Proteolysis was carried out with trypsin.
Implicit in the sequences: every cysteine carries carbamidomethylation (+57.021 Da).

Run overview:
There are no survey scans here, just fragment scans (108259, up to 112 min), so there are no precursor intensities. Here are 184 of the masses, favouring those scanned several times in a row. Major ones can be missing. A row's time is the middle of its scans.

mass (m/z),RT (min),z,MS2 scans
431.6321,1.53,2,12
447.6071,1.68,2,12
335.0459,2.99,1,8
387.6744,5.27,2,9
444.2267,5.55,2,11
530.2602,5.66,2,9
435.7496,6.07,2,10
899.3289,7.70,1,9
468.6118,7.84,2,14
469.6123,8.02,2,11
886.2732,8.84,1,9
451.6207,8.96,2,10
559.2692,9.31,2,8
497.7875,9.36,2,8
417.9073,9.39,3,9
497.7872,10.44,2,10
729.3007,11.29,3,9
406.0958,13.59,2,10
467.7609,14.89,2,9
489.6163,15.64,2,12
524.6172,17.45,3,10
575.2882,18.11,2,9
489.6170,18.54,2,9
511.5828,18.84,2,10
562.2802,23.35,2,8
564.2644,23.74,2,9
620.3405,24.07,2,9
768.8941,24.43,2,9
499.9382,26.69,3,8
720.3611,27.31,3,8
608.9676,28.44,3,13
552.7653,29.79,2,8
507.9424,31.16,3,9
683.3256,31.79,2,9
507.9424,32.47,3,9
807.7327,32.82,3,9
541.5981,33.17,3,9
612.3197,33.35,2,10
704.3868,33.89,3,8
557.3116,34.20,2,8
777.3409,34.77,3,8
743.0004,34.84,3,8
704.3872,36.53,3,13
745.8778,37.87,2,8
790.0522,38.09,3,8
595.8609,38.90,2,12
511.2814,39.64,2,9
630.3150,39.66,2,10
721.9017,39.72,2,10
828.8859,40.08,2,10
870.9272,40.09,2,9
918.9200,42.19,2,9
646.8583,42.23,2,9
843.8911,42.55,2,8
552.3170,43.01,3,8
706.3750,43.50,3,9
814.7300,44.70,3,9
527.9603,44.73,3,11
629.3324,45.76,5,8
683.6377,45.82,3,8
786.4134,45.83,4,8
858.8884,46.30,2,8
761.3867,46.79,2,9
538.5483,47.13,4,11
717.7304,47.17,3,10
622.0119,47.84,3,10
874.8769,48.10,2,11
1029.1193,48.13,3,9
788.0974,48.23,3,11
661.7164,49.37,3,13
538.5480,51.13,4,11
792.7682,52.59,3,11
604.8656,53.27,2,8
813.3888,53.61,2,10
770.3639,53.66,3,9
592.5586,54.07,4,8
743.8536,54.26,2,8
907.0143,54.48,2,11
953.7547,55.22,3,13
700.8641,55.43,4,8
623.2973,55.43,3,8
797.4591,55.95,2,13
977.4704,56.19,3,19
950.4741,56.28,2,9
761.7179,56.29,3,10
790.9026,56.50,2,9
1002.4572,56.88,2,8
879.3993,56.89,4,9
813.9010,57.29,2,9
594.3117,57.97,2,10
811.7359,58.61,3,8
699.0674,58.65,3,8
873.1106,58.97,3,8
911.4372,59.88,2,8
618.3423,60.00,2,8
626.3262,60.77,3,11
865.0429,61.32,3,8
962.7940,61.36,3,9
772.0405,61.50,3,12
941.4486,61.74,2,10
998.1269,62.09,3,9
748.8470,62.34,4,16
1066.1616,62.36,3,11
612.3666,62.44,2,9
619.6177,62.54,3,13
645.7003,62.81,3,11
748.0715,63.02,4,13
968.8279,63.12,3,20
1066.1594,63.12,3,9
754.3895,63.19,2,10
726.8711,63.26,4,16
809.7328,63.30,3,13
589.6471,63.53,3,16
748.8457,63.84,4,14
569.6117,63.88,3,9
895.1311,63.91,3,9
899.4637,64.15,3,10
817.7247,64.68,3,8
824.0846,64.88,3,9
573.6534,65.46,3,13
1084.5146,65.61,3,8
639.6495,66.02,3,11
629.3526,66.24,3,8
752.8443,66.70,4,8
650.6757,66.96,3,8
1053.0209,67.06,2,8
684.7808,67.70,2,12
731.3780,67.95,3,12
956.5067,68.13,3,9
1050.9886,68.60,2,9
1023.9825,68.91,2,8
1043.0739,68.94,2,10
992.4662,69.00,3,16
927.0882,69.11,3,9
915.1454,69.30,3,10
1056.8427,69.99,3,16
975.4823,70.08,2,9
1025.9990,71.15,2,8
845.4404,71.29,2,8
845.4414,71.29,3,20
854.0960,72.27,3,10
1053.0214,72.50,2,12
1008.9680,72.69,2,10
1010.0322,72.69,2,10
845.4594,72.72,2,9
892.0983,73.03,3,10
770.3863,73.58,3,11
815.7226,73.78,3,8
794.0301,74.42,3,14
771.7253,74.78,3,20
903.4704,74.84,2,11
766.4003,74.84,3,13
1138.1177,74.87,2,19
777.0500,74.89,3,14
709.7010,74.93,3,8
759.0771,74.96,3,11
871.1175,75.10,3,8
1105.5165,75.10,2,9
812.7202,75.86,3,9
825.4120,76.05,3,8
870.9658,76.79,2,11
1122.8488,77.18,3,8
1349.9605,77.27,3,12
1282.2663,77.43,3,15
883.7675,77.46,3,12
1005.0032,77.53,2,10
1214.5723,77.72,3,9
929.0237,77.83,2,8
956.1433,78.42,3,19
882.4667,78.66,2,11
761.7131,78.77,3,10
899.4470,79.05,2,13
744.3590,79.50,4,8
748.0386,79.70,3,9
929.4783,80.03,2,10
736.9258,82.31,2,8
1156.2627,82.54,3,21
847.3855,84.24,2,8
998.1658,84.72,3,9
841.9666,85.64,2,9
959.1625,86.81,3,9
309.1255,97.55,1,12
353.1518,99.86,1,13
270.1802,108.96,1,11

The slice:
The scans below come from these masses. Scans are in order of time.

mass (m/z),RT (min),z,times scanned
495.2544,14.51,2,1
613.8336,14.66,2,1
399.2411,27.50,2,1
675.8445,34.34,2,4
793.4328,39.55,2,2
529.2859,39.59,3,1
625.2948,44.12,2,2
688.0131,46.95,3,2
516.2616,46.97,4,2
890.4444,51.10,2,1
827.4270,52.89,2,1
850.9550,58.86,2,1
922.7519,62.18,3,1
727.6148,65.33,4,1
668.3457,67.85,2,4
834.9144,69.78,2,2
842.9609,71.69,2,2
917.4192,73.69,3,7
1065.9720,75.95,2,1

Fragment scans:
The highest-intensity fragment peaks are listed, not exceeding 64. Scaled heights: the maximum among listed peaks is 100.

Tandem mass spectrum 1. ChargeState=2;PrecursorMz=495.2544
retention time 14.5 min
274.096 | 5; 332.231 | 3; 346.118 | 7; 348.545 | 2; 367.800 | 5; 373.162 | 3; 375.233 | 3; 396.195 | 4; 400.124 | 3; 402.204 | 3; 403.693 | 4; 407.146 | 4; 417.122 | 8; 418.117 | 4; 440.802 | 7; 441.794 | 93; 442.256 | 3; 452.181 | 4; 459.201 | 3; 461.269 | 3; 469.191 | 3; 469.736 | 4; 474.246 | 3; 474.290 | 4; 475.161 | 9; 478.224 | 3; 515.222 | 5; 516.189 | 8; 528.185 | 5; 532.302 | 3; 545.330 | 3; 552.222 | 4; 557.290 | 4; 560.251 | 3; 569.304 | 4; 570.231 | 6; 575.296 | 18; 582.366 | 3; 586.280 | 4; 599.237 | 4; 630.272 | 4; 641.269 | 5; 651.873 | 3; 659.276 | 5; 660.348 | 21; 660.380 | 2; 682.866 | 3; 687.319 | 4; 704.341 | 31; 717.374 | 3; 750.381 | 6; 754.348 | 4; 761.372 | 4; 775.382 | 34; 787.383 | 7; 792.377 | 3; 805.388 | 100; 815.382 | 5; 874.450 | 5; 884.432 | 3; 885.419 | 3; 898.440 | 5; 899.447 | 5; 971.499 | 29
Interpreted peaks: none
Best match: no peptide assigned

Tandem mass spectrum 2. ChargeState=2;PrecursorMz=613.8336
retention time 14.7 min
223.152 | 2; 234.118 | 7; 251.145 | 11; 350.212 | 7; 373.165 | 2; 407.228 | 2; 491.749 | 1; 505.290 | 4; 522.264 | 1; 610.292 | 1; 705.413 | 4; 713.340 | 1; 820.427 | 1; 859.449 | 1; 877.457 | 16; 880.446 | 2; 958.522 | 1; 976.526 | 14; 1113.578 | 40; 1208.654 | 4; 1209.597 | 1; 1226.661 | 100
Interpreted peaks: 505.290 (y5) | 705.413 (y7 +TV) | 820.427 (y8 +D) | 877.457 (y9 +G) | 976.526 (y10 +V) | 1113.578 (y11 +H) | 251.145 (b2 +IH) | 350.212 (b3 +V) | 522.264 (b5 +GD) | 880.446 (b9) | 859.449 (y9-H2O) | 958.522 (y10-H2O) | 223.152 (a2) | 1226.661 (p)
Best match: IHVGDTVTGTVK
How sure: very high, 99%

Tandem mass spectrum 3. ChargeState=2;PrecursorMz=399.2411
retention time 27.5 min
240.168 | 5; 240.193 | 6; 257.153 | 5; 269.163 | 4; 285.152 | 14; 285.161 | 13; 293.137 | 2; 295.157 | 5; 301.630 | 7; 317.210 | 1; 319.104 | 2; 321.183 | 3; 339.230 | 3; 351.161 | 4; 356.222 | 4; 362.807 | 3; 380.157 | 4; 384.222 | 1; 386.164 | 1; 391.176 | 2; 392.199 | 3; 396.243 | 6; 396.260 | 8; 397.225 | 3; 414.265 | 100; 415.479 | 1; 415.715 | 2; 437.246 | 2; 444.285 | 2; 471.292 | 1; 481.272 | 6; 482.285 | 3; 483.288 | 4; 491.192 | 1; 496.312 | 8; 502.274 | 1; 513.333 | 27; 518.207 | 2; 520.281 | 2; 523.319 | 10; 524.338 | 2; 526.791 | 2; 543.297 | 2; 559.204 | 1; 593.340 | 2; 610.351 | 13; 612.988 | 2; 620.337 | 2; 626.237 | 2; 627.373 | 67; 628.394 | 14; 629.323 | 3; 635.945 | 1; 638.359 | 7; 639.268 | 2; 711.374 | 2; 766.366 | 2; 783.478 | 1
Interpreted peaks: none
Best match: unassigned

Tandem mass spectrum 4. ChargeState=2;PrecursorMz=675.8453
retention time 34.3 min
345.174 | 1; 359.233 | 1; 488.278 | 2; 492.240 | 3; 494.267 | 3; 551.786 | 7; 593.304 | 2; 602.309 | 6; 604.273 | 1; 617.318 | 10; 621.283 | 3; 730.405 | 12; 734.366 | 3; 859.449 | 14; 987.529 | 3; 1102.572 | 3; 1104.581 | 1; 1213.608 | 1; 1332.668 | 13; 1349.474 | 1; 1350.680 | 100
Interpreted peaks: 488.278 (y4) | 617.318 (y5 +E) | 730.405 (y6 +I) | 859.449 (y7 +E) | 987.529 (y8 +K) | 1102.572 (y9 +D) | 551.786 (y9^2) | 602.309 (y10^2 +T) | 492.240 (b4) | 621.283 (b5 +E) | 734.366 (b6 +I) | 593.304 (y10-H2O^2) | 1350.680 (p) | 345.174 (internal TDK)
Best match: FTDKEIEELAR
How sure: very high, 99%

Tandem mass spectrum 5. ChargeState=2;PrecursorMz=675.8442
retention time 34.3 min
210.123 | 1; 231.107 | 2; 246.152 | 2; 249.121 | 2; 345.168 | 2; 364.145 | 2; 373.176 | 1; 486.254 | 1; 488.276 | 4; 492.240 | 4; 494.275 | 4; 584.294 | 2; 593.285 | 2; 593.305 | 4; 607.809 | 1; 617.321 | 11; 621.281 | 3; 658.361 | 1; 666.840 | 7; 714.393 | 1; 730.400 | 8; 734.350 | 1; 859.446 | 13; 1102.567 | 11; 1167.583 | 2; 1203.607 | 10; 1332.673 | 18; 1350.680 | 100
The same precursor as scan 4 and at about the same time. Recurring here: scan 4's b4, b5, b6, y4, y5, y6, y7 and y9.
Interpreted peaks: 246.152 (y2 +AR) | 488.276 (y4 +EL) | 617.321 (y5 +E) | 730.400 (y6 +I) | 859.446 (y7 +E) | 494.275 (y8^2 +K) | 1102.567 (y9 +D) | 1203.607 (y10 +T) | 249.121 (b2 +FT) | 364.145 (b3 +D) | 492.240 (b4 +K) | 621.281 (b5 +E) | 734.350 (b6 +I) | 593.305 (y10-H2O^2) | 231.107 (b2-H2O) | 593.285 (a5) | 666.840 (p-H2O^2) | 1350.680 (p) | 486.254 (internal DKEI)
Best match: FTDKEIEELAR
How sure: very high, 99%

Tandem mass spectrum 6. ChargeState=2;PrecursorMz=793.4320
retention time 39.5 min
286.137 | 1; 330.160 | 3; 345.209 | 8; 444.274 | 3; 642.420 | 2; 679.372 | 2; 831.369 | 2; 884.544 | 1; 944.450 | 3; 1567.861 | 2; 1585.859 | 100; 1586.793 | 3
Interpreted peaks: 345.209 (y3 +PTK) | 444.274 (y4 +V) | 642.420 (y6 +VV) | 884.544 (y8 +EI) | 679.372 (y12^2) | 330.160 (b3 +DLT) | 831.369 (b7) | 944.450 (b8 +I) | 1585.859 (p)
Best match: DLTEDKEIVVVPTK
How sure: very high, 99%

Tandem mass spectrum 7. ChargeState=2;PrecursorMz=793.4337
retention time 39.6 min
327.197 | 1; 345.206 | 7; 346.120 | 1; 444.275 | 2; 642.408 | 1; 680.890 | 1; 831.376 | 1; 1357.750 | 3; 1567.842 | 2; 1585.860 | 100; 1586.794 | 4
The same precursor as scan 6 and at about the same time. Shared peaks include that scan's b7, y4 and y6.
Interpreted peaks: 444.275 (y4) | 642.408 (y6 +VV) | 1357.750 (y12) | 831.376 (b7) | 327.197 (y3-H2O) | 1585.860 (p)
Best match: DLTEDKEIVVVPTK
How sure: high, 90%

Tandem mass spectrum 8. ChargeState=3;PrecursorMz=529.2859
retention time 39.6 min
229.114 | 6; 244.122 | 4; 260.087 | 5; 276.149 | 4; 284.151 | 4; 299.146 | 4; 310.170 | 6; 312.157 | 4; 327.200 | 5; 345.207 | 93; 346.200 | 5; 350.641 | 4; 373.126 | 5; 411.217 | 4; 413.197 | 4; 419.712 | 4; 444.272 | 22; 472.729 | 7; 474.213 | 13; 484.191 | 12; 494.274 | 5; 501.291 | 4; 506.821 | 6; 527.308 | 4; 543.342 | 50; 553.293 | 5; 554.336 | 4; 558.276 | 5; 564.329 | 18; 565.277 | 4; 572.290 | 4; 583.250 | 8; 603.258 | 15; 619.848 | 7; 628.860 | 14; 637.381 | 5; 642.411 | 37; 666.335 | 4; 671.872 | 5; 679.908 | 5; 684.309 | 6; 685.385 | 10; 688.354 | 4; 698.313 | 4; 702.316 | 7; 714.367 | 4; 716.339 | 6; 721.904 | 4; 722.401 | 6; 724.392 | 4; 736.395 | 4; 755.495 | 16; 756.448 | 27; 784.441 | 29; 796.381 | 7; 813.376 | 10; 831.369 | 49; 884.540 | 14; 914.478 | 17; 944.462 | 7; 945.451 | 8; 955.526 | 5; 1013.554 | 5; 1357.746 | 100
Same neutral mass as scan 6, at another charge and at about the same time. Shared peaks include scan 6's b7, b8, y3, y4, y6 and y8.
Interpreted peaks: 345.207 (y3 +PTK) | 444.272 (y4 +V) | 543.342 (y5 +V) | 642.411 (y6 +V) | 755.495 (y7 +I) | 884.540 (y8 +E) | 506.821 (y9^2 +K) | 564.329 (y10^2 +D) | 628.860 (y11^2 +E) | 1357.746 (y12 +T) | 229.114 (b2 +DL) | 702.316 (b6) | 831.369 (b7 +E) | 944.462 (b8 +I) | 472.729 (b8^2) | 327.200 (y3-H2O) | 619.848 (y11-H2O^2) | 312.157 (b3-H2O) | 684.309 (b6-H2O) | 474.213 (internal TEDK)
Best match: DLTEDKEIVVVPTK
How sure: very high, 99%

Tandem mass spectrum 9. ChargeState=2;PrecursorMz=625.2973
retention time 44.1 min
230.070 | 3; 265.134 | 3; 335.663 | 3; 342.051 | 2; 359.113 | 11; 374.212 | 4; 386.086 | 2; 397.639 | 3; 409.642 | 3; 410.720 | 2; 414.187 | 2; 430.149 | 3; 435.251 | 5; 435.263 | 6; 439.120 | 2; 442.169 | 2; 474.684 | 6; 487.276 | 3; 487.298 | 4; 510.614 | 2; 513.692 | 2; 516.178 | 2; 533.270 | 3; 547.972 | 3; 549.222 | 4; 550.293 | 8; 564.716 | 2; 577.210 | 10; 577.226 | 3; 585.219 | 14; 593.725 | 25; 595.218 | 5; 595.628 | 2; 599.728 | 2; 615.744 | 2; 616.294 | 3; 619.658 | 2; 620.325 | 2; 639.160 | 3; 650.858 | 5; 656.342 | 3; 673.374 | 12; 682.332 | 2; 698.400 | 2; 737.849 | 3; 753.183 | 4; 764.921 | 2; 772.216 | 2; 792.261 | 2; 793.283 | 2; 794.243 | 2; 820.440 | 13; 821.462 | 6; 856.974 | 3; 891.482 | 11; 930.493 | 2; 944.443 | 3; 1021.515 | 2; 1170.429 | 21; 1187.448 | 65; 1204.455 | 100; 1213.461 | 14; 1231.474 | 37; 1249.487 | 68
Interpreted peaks: 374.212 (y3 +QAR) | 487.298 (y4 +I) | 673.374 (y5 +W) | 820.440 (y6 +F) | 410.720 (y6^2) | 891.482 (y7 +A) | 359.113 (b3 +NDE) | 430.149 (b4 +A) | 577.226 (b5 +F) | 656.342 (y5-NH3) | 616.294 (p-H2O^2)
Best match: NDEAFWIQAR
How sure: moderate, 70%

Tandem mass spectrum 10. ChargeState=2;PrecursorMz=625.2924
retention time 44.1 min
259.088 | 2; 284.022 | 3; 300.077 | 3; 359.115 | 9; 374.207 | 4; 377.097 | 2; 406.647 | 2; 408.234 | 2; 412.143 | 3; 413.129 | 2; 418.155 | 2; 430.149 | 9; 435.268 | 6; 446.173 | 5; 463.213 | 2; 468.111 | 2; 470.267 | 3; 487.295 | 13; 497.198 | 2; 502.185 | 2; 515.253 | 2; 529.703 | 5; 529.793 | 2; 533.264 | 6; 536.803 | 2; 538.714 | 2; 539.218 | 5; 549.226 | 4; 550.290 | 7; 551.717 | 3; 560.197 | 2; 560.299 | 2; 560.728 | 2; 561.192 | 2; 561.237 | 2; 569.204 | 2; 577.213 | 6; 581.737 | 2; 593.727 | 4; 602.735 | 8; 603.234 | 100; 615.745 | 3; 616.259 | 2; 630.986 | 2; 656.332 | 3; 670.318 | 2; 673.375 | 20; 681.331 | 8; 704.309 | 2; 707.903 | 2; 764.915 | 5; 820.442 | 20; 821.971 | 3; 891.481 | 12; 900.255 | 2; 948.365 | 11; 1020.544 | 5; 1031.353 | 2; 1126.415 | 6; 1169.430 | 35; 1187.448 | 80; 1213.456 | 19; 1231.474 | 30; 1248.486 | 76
Interpreted peaks: 374.207 (y3 +QAR) | 487.295 (y4 +I) | 673.375 (y5 +W) | 820.442 (y6 +F) | 891.481 (y7 +A) | 359.115 (b3 +NDE) | 430.149 (b4 +A) | 577.213 (b5 +F) | 470.267 (y4-NH3) | 412.143 (b4-H2O) | 413.129 (b4-NH3) | 560.197 (b5-NH3) | 549.226 (a5)
Best match: NDEAFWIQAR
How sure: very high, 99%

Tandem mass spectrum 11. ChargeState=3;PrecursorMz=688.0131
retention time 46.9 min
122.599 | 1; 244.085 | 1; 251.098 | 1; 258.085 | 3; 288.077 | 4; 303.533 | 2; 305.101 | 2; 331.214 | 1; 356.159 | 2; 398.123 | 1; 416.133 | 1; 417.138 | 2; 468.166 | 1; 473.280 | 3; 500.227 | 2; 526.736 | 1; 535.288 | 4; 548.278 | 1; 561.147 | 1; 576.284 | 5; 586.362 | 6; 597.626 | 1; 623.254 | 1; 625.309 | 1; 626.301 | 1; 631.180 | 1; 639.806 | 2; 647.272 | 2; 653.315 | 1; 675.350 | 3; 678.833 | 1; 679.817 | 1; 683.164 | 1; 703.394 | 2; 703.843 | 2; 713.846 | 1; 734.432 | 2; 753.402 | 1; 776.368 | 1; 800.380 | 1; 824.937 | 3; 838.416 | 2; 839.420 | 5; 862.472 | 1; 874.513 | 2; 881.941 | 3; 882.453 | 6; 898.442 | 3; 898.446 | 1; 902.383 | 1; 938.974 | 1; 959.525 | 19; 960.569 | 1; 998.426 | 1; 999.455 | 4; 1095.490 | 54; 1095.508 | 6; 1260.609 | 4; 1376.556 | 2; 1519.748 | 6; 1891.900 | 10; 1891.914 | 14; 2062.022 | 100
Interpreted peaks: 331.214 (y2 +RR) | 703.394 (y5 +WSV) | 639.806 (y10^2) | 703.843 (y11^2 +Q) | 1519.748 (y12 +L) | 881.941 (y14^2 +DK) | 1891.914 (y15 +E) | 898.446 (y7-NH3) | 1260.609 (y10-H2O) | 2062.022 (p)
Best match: GIEDKLQEAYPDWSVRR
How sure: high, 90%
Another precursor seems to contribute: DGDQPEFLQAVR, charge 2, m/z 687.83; its peaks: 473.280 (y4) | 586.362 (y5) | 862.472 (y7) | 902.383 (b8) | 959.525 (y8)

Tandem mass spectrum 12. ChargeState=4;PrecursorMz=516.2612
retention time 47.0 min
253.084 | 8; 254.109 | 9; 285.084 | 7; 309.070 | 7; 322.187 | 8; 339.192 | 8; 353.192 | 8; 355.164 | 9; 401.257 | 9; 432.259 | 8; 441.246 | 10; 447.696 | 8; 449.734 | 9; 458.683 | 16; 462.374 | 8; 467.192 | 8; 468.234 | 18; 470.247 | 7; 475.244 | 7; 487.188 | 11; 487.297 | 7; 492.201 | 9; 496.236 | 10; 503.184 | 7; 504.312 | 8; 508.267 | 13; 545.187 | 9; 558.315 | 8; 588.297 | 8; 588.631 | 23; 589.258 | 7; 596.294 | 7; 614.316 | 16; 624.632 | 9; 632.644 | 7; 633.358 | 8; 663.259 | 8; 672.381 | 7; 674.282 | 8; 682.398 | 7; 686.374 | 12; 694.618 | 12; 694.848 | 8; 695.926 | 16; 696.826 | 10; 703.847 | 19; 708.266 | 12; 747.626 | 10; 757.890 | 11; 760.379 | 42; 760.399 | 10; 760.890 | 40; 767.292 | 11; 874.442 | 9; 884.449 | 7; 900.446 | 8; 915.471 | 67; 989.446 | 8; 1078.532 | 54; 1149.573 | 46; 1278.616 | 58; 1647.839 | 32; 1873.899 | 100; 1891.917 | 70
Interpreted peaks: 915.471 (y7) | 1078.532 (y8 +Y) | 1149.573 (y9 +A) | 1278.616 (y10 +E) | 703.847 (y11^2 +Q) | 760.379 (y12^2 +L) | 1647.839 (y13 +K) | 588.297 (y14^3 +D) | 1891.917 (y15 +E) | 686.374 (y5-NH3) | 449.734 (y7-NH3^2) | 1873.899 (y15-H2O)
Best match: GIEDKLQEAYPDWSVRR
How sure: very high, 99%

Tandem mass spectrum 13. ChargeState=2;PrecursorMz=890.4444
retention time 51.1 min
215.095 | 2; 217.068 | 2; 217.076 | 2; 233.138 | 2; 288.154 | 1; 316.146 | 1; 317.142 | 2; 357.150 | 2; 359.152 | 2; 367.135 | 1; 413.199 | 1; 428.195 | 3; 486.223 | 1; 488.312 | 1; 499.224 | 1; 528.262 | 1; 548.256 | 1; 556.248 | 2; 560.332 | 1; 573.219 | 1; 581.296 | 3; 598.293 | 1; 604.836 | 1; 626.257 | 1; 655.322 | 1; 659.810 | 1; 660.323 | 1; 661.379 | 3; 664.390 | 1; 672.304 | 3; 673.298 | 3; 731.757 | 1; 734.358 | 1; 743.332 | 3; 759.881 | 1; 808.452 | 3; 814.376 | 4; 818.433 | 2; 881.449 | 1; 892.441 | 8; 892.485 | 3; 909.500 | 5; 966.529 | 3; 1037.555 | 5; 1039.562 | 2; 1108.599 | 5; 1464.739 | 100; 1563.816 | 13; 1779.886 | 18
Interpreted peaks: 560.332 (y5) | 661.379 (y6 +T) | 808.452 (y7 +F) | 909.500 (y8 +T) | 966.529 (y9 +G) | 1037.555 (y10 +A) | 1108.599 (y11 +A) | 1464.739 (y14 +PCV) | 1563.816 (y15 +V) | 316.146 (b3 +SEV) | 413.199 (b4 +P) | 573.219 (b5 +C) | 672.304 (b6 +V) | 743.332 (b7 +A) | 814.376 (b8 +A) | 892.485 (y8-NH3) | 288.154 (a3) | 881.449 (p-H2O^2) | 1779.886 (p) | 317.142 (internal TTN) | 428.195 (internal PCVA) | 556.248 (internal PCVAAG)
Best match: SEVPCVAAGTFTTNVVK
How sure: very high, 99%

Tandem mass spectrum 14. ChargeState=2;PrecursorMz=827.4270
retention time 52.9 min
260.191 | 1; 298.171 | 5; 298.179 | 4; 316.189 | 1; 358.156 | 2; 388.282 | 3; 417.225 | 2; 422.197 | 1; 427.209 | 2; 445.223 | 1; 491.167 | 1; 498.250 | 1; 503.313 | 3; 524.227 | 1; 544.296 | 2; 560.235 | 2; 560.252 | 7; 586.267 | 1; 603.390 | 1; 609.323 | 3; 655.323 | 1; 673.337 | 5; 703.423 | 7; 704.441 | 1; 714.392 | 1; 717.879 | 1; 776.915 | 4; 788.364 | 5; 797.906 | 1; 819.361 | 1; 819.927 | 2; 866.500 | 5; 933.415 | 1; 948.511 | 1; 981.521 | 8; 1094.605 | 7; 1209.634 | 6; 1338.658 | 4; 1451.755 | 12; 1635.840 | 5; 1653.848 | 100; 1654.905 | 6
Interpreted peaks: 503.313 (y4) | 703.423 (y6 +TV) | 866.500 (y7 +Y) | 981.521 (y8 +D) | 1094.605 (y9 +I) | 1209.634 (y10 +D) | 1338.658 (y11 +E) | 1451.755 (y12 +L) | 776.915 (y13^2 +T) | 316.189 (b3 +TTL) | 445.223 (b4 +E) | 560.252 (b5 +D) | 673.337 (b6 +I) | 788.364 (b7 +D) | 717.879 (y12-NH3^2) | 298.179 (b3-H2O) | 655.323 (b6-H2O) | 933.415 (b8-H2O) | 1653.848 (p)
Best match: TTLEDIDYTVDKLK
How sure: very high, 99%

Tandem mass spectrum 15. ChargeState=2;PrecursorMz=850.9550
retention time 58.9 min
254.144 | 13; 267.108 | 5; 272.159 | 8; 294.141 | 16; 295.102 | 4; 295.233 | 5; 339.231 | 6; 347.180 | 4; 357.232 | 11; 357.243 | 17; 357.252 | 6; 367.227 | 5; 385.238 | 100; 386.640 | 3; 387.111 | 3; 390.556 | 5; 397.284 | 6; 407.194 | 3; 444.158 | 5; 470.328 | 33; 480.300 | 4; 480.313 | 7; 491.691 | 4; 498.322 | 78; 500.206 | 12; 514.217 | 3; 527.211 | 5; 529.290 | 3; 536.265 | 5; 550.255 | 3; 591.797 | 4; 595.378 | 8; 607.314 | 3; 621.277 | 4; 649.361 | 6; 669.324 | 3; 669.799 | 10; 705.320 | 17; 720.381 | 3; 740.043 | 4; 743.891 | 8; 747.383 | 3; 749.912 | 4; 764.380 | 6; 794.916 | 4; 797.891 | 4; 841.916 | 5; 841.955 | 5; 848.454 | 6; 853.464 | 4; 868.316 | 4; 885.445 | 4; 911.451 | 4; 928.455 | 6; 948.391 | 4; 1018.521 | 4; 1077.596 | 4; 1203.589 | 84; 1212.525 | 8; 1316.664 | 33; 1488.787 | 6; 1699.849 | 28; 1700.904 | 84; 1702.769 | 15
Interpreted peaks: 536.265 (y4) | 649.361 (y5 +I) | 720.381 (y6 +A) | 848.454 (y7 +Q) | 1203.589 (y10 +PEE) | 1316.664 (y11 +I) | 743.891 (y13^2 +GI) | 272.159 (b3 +LTG) | 385.238 (b4 +I) | 498.322 (b5 +I) | 595.378 (b6 +P) | 853.464 (b8 +EE) | 254.144 (b3-H2O) | 367.227 (b4-H2O) | 480.313 (b5-H2O) | 470.328 (a5) | 841.955 (p-H2O^2) | 1700.904 (p)
Best match: LTGIIPEEQAIELM[Oxidation]K
How sure: very high, 99%

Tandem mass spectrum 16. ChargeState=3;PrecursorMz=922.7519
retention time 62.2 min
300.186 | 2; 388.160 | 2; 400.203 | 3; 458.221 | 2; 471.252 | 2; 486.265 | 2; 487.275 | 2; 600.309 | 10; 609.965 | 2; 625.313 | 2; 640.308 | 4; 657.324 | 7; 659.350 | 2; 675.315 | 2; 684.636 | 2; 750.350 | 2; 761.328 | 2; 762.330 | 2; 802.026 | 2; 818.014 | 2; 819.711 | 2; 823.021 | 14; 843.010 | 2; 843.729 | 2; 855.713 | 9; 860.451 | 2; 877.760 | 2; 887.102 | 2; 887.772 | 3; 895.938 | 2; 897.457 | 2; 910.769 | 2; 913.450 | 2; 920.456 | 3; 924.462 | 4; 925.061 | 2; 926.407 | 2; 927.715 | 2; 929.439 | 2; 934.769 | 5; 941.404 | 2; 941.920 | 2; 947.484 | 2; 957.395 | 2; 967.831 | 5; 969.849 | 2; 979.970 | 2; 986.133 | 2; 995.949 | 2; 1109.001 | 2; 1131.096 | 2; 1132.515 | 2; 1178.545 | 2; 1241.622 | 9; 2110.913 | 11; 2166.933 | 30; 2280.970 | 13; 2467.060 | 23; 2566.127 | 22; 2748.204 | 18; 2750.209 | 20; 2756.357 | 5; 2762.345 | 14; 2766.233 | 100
Interpreted peaks: 1241.622 (y12) | 941.404 (y17^2) | 2166.933 (y20 +GPM) | 2280.970 (y21 +N) | 2467.060 (y22 +W) | 823.021 (y22^3) | 2566.127 (y23 +V) | 300.186 (b3 +TVV) | 486.265 (b4 +W) | 600.309 (b5 +N) | 657.324 (b6 +G) | 750.350 (y14-H2O^2) | 640.308 (b6-NH3) | 2766.233 (p)
Best match: TVVWNGPMGCFEM[Oxidation]PNFAHGTEAVAK
How sure: high, 85%

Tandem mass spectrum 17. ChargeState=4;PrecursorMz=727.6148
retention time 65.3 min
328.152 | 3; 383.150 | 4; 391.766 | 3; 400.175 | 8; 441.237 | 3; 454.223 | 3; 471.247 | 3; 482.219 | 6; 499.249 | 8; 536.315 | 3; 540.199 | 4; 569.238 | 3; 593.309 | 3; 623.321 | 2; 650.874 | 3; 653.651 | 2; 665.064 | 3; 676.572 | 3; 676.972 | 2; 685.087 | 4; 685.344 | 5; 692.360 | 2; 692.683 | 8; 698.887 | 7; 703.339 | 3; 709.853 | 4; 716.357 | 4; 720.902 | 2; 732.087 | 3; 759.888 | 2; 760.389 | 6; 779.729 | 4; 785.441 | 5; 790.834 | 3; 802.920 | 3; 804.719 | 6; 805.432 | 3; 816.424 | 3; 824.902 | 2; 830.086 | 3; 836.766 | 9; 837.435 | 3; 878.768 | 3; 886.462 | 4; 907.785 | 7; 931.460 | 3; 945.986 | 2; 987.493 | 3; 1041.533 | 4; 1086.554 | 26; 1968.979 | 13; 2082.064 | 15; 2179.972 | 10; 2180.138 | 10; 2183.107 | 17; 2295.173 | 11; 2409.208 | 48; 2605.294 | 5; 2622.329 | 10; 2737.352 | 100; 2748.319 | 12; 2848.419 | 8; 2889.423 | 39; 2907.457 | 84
Interpreted peaks: 987.493 (y8) | 1086.554 (y9 +V) | 703.339 (y12^2 +GFD) | 759.888 (y13^2 +I) | 816.424 (y14^2 +I) | 1968.979 (y17 +AEH) | 2082.064 (y18 +I) | 1041.533 (y18^2) | 2295.173 (y20 +NV) | 2409.208 (y21 +N) | 836.766 (y22^3 +V) | 2622.329 (y23 +N) | 2737.352 (y24 +D) | 499.249 (b5) | 2605.294 (y23-NH3) | 383.150 (b4-NH3) | 482.219 (b5-NH3) | 2907.457 (p)
Best match: AVDNVNNVIAEHIIGFDVRDQQGIDR
How sure: very high, 99%

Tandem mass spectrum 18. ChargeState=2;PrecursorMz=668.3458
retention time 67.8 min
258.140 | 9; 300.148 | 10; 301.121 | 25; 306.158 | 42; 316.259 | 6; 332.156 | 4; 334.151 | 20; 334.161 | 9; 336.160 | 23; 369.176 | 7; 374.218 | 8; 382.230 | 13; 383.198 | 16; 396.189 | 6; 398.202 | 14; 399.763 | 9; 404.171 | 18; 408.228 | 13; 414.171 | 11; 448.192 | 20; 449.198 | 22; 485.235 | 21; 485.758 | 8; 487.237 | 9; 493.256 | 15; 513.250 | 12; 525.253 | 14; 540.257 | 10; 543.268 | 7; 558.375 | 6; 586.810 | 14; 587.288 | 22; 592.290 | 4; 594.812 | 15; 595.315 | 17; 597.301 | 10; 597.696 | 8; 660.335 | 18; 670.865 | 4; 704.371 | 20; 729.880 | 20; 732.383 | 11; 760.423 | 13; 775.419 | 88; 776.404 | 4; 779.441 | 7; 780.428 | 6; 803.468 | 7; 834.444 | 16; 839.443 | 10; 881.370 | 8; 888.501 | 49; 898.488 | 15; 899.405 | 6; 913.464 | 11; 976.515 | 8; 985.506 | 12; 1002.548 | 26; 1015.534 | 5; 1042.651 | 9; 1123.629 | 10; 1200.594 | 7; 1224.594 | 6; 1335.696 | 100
Interpreted peaks: 704.371 (y6) | 775.419 (y7 +A) | 888.501 (y8 +L) | 1002.548 (y9 +N) | 594.812 (y10^2 +W) | 334.151 (b2 +FW) | 448.192 (b3 +N) | 258.140 (y2-H2O) | 985.506 (y9-NH3) | 493.256 (y9-NH3^2) | 543.268 (b4-H2O) | 306.158 (a2) | 595.315 (y10^2 iso1)
Best match: FWNLALDSIEK
How sure: very high, 99%

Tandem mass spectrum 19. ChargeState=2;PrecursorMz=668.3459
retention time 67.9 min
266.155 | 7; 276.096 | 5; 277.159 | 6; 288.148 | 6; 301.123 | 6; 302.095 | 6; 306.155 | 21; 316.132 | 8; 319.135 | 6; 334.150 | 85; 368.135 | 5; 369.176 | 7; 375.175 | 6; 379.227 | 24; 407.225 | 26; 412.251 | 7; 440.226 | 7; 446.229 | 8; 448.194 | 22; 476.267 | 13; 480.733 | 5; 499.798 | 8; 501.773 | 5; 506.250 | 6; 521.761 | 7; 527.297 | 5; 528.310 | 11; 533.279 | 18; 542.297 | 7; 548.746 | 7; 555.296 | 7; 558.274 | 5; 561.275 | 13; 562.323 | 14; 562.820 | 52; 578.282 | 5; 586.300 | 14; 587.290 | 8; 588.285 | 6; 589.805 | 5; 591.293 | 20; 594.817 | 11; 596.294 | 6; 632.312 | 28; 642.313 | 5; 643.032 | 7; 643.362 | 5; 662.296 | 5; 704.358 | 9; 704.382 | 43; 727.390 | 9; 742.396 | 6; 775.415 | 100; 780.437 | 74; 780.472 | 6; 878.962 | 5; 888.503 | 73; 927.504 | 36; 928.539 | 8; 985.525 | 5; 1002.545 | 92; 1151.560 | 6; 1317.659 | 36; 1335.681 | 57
The same precursor as scan 18 and at about the same time. Shared peaks include that scan's b2, b3, y6, y7, y8, y9 and y10^2.
Interpreted peaks: 476.267 (y4) | 591.293 (y5 +D) | 704.382 (y6 +L) | 775.415 (y7 +A) | 888.503 (y8 +L) | 1002.545 (y9 +N) | 501.773 (y9^2) | 594.817 (y10^2 +W) | 334.150 (b2 +FW) | 448.194 (b3 +N) | 561.275 (b4 +L) | 632.312 (b5 +A) | 985.525 (y9-NH3) | 586.300 (y10-NH3^2) | 727.390 (b6-H2O) | 306.155 (a2) | 533.279 (a4) | 1335.681 (p) | 412.251 (internal NLAL)
Best match: FWNLALDSIEK
How sure: very high, 99%

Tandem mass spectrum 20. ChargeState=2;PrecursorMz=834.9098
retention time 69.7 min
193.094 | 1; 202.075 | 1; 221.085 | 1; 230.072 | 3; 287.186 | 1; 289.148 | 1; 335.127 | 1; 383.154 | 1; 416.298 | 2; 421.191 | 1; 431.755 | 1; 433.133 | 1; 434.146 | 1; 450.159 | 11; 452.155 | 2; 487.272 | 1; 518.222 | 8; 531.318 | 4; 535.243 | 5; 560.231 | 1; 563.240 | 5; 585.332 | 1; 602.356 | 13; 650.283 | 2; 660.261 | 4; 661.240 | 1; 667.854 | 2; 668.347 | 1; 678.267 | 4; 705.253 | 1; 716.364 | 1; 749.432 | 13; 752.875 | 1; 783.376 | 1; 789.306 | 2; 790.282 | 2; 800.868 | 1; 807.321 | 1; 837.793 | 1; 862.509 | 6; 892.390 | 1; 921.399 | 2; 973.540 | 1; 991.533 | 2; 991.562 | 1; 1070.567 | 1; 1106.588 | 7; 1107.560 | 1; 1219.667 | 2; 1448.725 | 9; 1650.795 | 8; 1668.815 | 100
Interpreted peaks: 416.298 (y3 +LKR) | 531.318 (y4 +D) | 602.356 (y5 +A) | 749.432 (y6 +F) | 862.509 (y7 +L) | 431.755 (y7^2) | 991.562 (y8 +E) | 1106.588 (y9 +D) | 1219.667 (y10 +L) | 667.854 (y11^2 +D) | 1448.725 (y12 +N) | 335.127 (b3 +GYN) | 450.159 (b4 +D) | 563.240 (b5 +L) | 678.267 (b6 +D) | 807.321 (b7 +E) | 585.332 (y5-NH3) | 973.540 (y8-H2O) | 487.272 (y8-H2O^2) | 716.364 (y12-NH3^2) | 433.133 (b4-NH3) | 660.261 (b6-H2O) | 661.240 (b6-NH3) | 789.306 (b7-H2O) | 790.282 (b7-NH3) | 193.094 (a2) | 1668.815 (p)
Best match: GYNDLDELFADLKR
How sure: very high, 99%

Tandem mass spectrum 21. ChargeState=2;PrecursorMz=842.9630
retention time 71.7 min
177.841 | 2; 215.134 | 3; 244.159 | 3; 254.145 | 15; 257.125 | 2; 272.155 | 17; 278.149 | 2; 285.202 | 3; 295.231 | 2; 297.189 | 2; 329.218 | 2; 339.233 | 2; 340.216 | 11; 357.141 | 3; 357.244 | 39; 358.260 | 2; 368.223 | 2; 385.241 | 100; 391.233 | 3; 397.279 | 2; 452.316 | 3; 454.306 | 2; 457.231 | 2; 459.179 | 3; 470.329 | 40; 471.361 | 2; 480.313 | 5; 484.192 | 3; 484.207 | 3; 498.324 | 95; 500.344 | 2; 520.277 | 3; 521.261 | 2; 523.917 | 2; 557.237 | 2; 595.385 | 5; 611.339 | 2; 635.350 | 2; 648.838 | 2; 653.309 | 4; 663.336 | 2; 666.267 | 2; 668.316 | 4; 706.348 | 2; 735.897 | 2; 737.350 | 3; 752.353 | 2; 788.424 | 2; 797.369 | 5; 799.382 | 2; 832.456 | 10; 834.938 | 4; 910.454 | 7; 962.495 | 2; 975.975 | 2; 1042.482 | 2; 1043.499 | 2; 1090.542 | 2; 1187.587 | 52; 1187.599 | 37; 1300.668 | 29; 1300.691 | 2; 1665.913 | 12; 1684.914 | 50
Relative to scan 15, this peptide measures about 15.98 Da lighter. Shared peaks include scan 15's b3, b4, b5 and b6. Moved by the same mass, divided by the ion's charge: scan 15's y4 to 520.277, y7 to 832.456, y10 to 1187.599, y11 to 1300.691, y13^2 to 735.897.
Interpreted peaks: 278.149 (y2 +MK) | 391.233 (y3 +L) | 520.277 (y4 +E) | 832.456 (y7 +QAI) | 1090.542 (y9 +EE) | 1187.599 (y10 +P) | 1300.691 (y11 +I) | 735.897 (y13^2 +GI) | 272.155 (b3 +LTG) | 385.241 (b4 +I) | 498.324 (b5 +I) | 595.385 (b6 +P) | 254.145 (b3-H2O) | 480.313 (b5-H2O) | 470.329 (a5) | 1684.914 (p)
Best match: LTGIIPEEQAIELMK
How sure: very high, 99%

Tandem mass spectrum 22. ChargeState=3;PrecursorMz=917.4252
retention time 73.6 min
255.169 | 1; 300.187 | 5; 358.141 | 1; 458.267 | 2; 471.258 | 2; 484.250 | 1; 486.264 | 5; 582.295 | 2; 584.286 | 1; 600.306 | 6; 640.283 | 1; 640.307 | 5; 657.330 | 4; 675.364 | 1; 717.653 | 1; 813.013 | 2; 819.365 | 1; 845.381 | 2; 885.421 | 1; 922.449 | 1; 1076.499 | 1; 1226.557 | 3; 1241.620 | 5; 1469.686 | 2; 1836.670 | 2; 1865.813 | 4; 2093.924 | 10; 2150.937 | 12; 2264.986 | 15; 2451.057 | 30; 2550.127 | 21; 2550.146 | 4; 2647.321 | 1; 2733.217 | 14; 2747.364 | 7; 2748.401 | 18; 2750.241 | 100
Against scan 16, this peptide measures about 15.98 Da lighter. Recurring here: that scan's b3, b4, b5, b6 and y12. Shifted by that mass: scan 16's y20 to 2150.937, y21 to 2264.986, y22 to 2451.057, y23 to 2550.127.
Interpreted peaks: 675.364 (y7) | 1241.620 (y12) | 1865.813 (y17) | 2093.924 (y19 +PM) | 2150.937 (y20 +G) | 2264.986 (y21 +N) | 2451.057 (y22 +W) | 2550.127 (y23 +V) | 300.187 (b3 +TVV) | 486.264 (b4 +W) | 600.306 (b5 +N) | 657.330 (b6 +G) | 885.421 (b8 +PM) | 582.295 (b5-H2O) | 640.307 (b6-NH3) | 2750.241 (p) | 358.141 (internal EMP)
Best match: TVVWNGPMGCFEMPNFAHGTEAVAK
How sure: high, 90%

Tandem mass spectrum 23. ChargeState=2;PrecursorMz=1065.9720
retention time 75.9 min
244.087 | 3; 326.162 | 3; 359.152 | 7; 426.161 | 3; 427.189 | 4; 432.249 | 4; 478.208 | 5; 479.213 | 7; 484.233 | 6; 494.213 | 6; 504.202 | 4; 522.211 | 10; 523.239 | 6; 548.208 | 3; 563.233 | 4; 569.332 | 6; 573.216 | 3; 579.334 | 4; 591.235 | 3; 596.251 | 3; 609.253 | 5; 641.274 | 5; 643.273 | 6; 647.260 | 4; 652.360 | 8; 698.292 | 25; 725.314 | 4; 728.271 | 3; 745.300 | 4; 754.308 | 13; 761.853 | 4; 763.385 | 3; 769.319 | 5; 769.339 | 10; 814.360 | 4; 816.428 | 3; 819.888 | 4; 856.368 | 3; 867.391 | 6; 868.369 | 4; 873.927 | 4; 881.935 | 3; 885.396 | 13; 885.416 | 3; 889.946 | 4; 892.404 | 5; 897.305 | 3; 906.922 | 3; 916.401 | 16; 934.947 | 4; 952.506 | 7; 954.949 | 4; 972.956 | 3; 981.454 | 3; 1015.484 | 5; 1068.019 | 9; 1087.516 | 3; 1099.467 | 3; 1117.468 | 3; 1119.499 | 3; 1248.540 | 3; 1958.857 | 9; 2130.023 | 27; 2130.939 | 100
Interpreted peaks: 478.208 (y4) | 641.274 (y5 +Y) | 698.292 (y6 +G) | 769.339 (y7 +A) | 916.401 (y8 +F) | 1015.484 (y9 +V) | 761.853 (y13^2) | 1958.857 (y17) | 359.152 (b4) | 522.211 (b5 +Y) | 609.253 (b6 +S) | 885.396 (b8 +YL) | 504.202 (b5-H2O) | 591.235 (b6-H2O) | 754.308 (b7-H2O) | 867.391 (b8-H2O) | 2130.939 (p)
Best match: TAADYSYLCAVFAGYDDTK
How sure: very high, 99%

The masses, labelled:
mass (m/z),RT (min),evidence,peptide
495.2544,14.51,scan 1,no label
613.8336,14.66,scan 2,IHVGDTVTGTVK
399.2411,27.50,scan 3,no label
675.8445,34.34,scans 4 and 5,FTDKEIEELAR
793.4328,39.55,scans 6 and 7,DLTEDKEIVVVPTK
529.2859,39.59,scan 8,DLTEDKEIVVVPTK
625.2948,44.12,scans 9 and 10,NDEAFWIQAR
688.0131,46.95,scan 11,GIEDKLQEAYPDWSVRR
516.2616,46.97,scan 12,GIEDKLQEAYPDWSVRR
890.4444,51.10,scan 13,SEVPCVAAGTFTTNVVK
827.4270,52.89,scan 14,TTLEDIDYTVDKLK
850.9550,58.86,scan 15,LTGIIPEEQAIELM[Oxidation]K
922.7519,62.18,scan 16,TVVWNGPMGCFEM[Oxidation]PNFAHGTEAVAK
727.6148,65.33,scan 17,AVDNVNNVIAEHIIGFDVRDQQGIDR
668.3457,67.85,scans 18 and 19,FWNLALDSIEK
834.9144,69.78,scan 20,GYNDLDELFADLKR
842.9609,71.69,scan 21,LTGIIPEEQAIELMK
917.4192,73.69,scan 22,TVVWNGPMGCFEMPNFAHGTEAVAK
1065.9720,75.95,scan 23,TAADYSYLCAVFAGYDDTK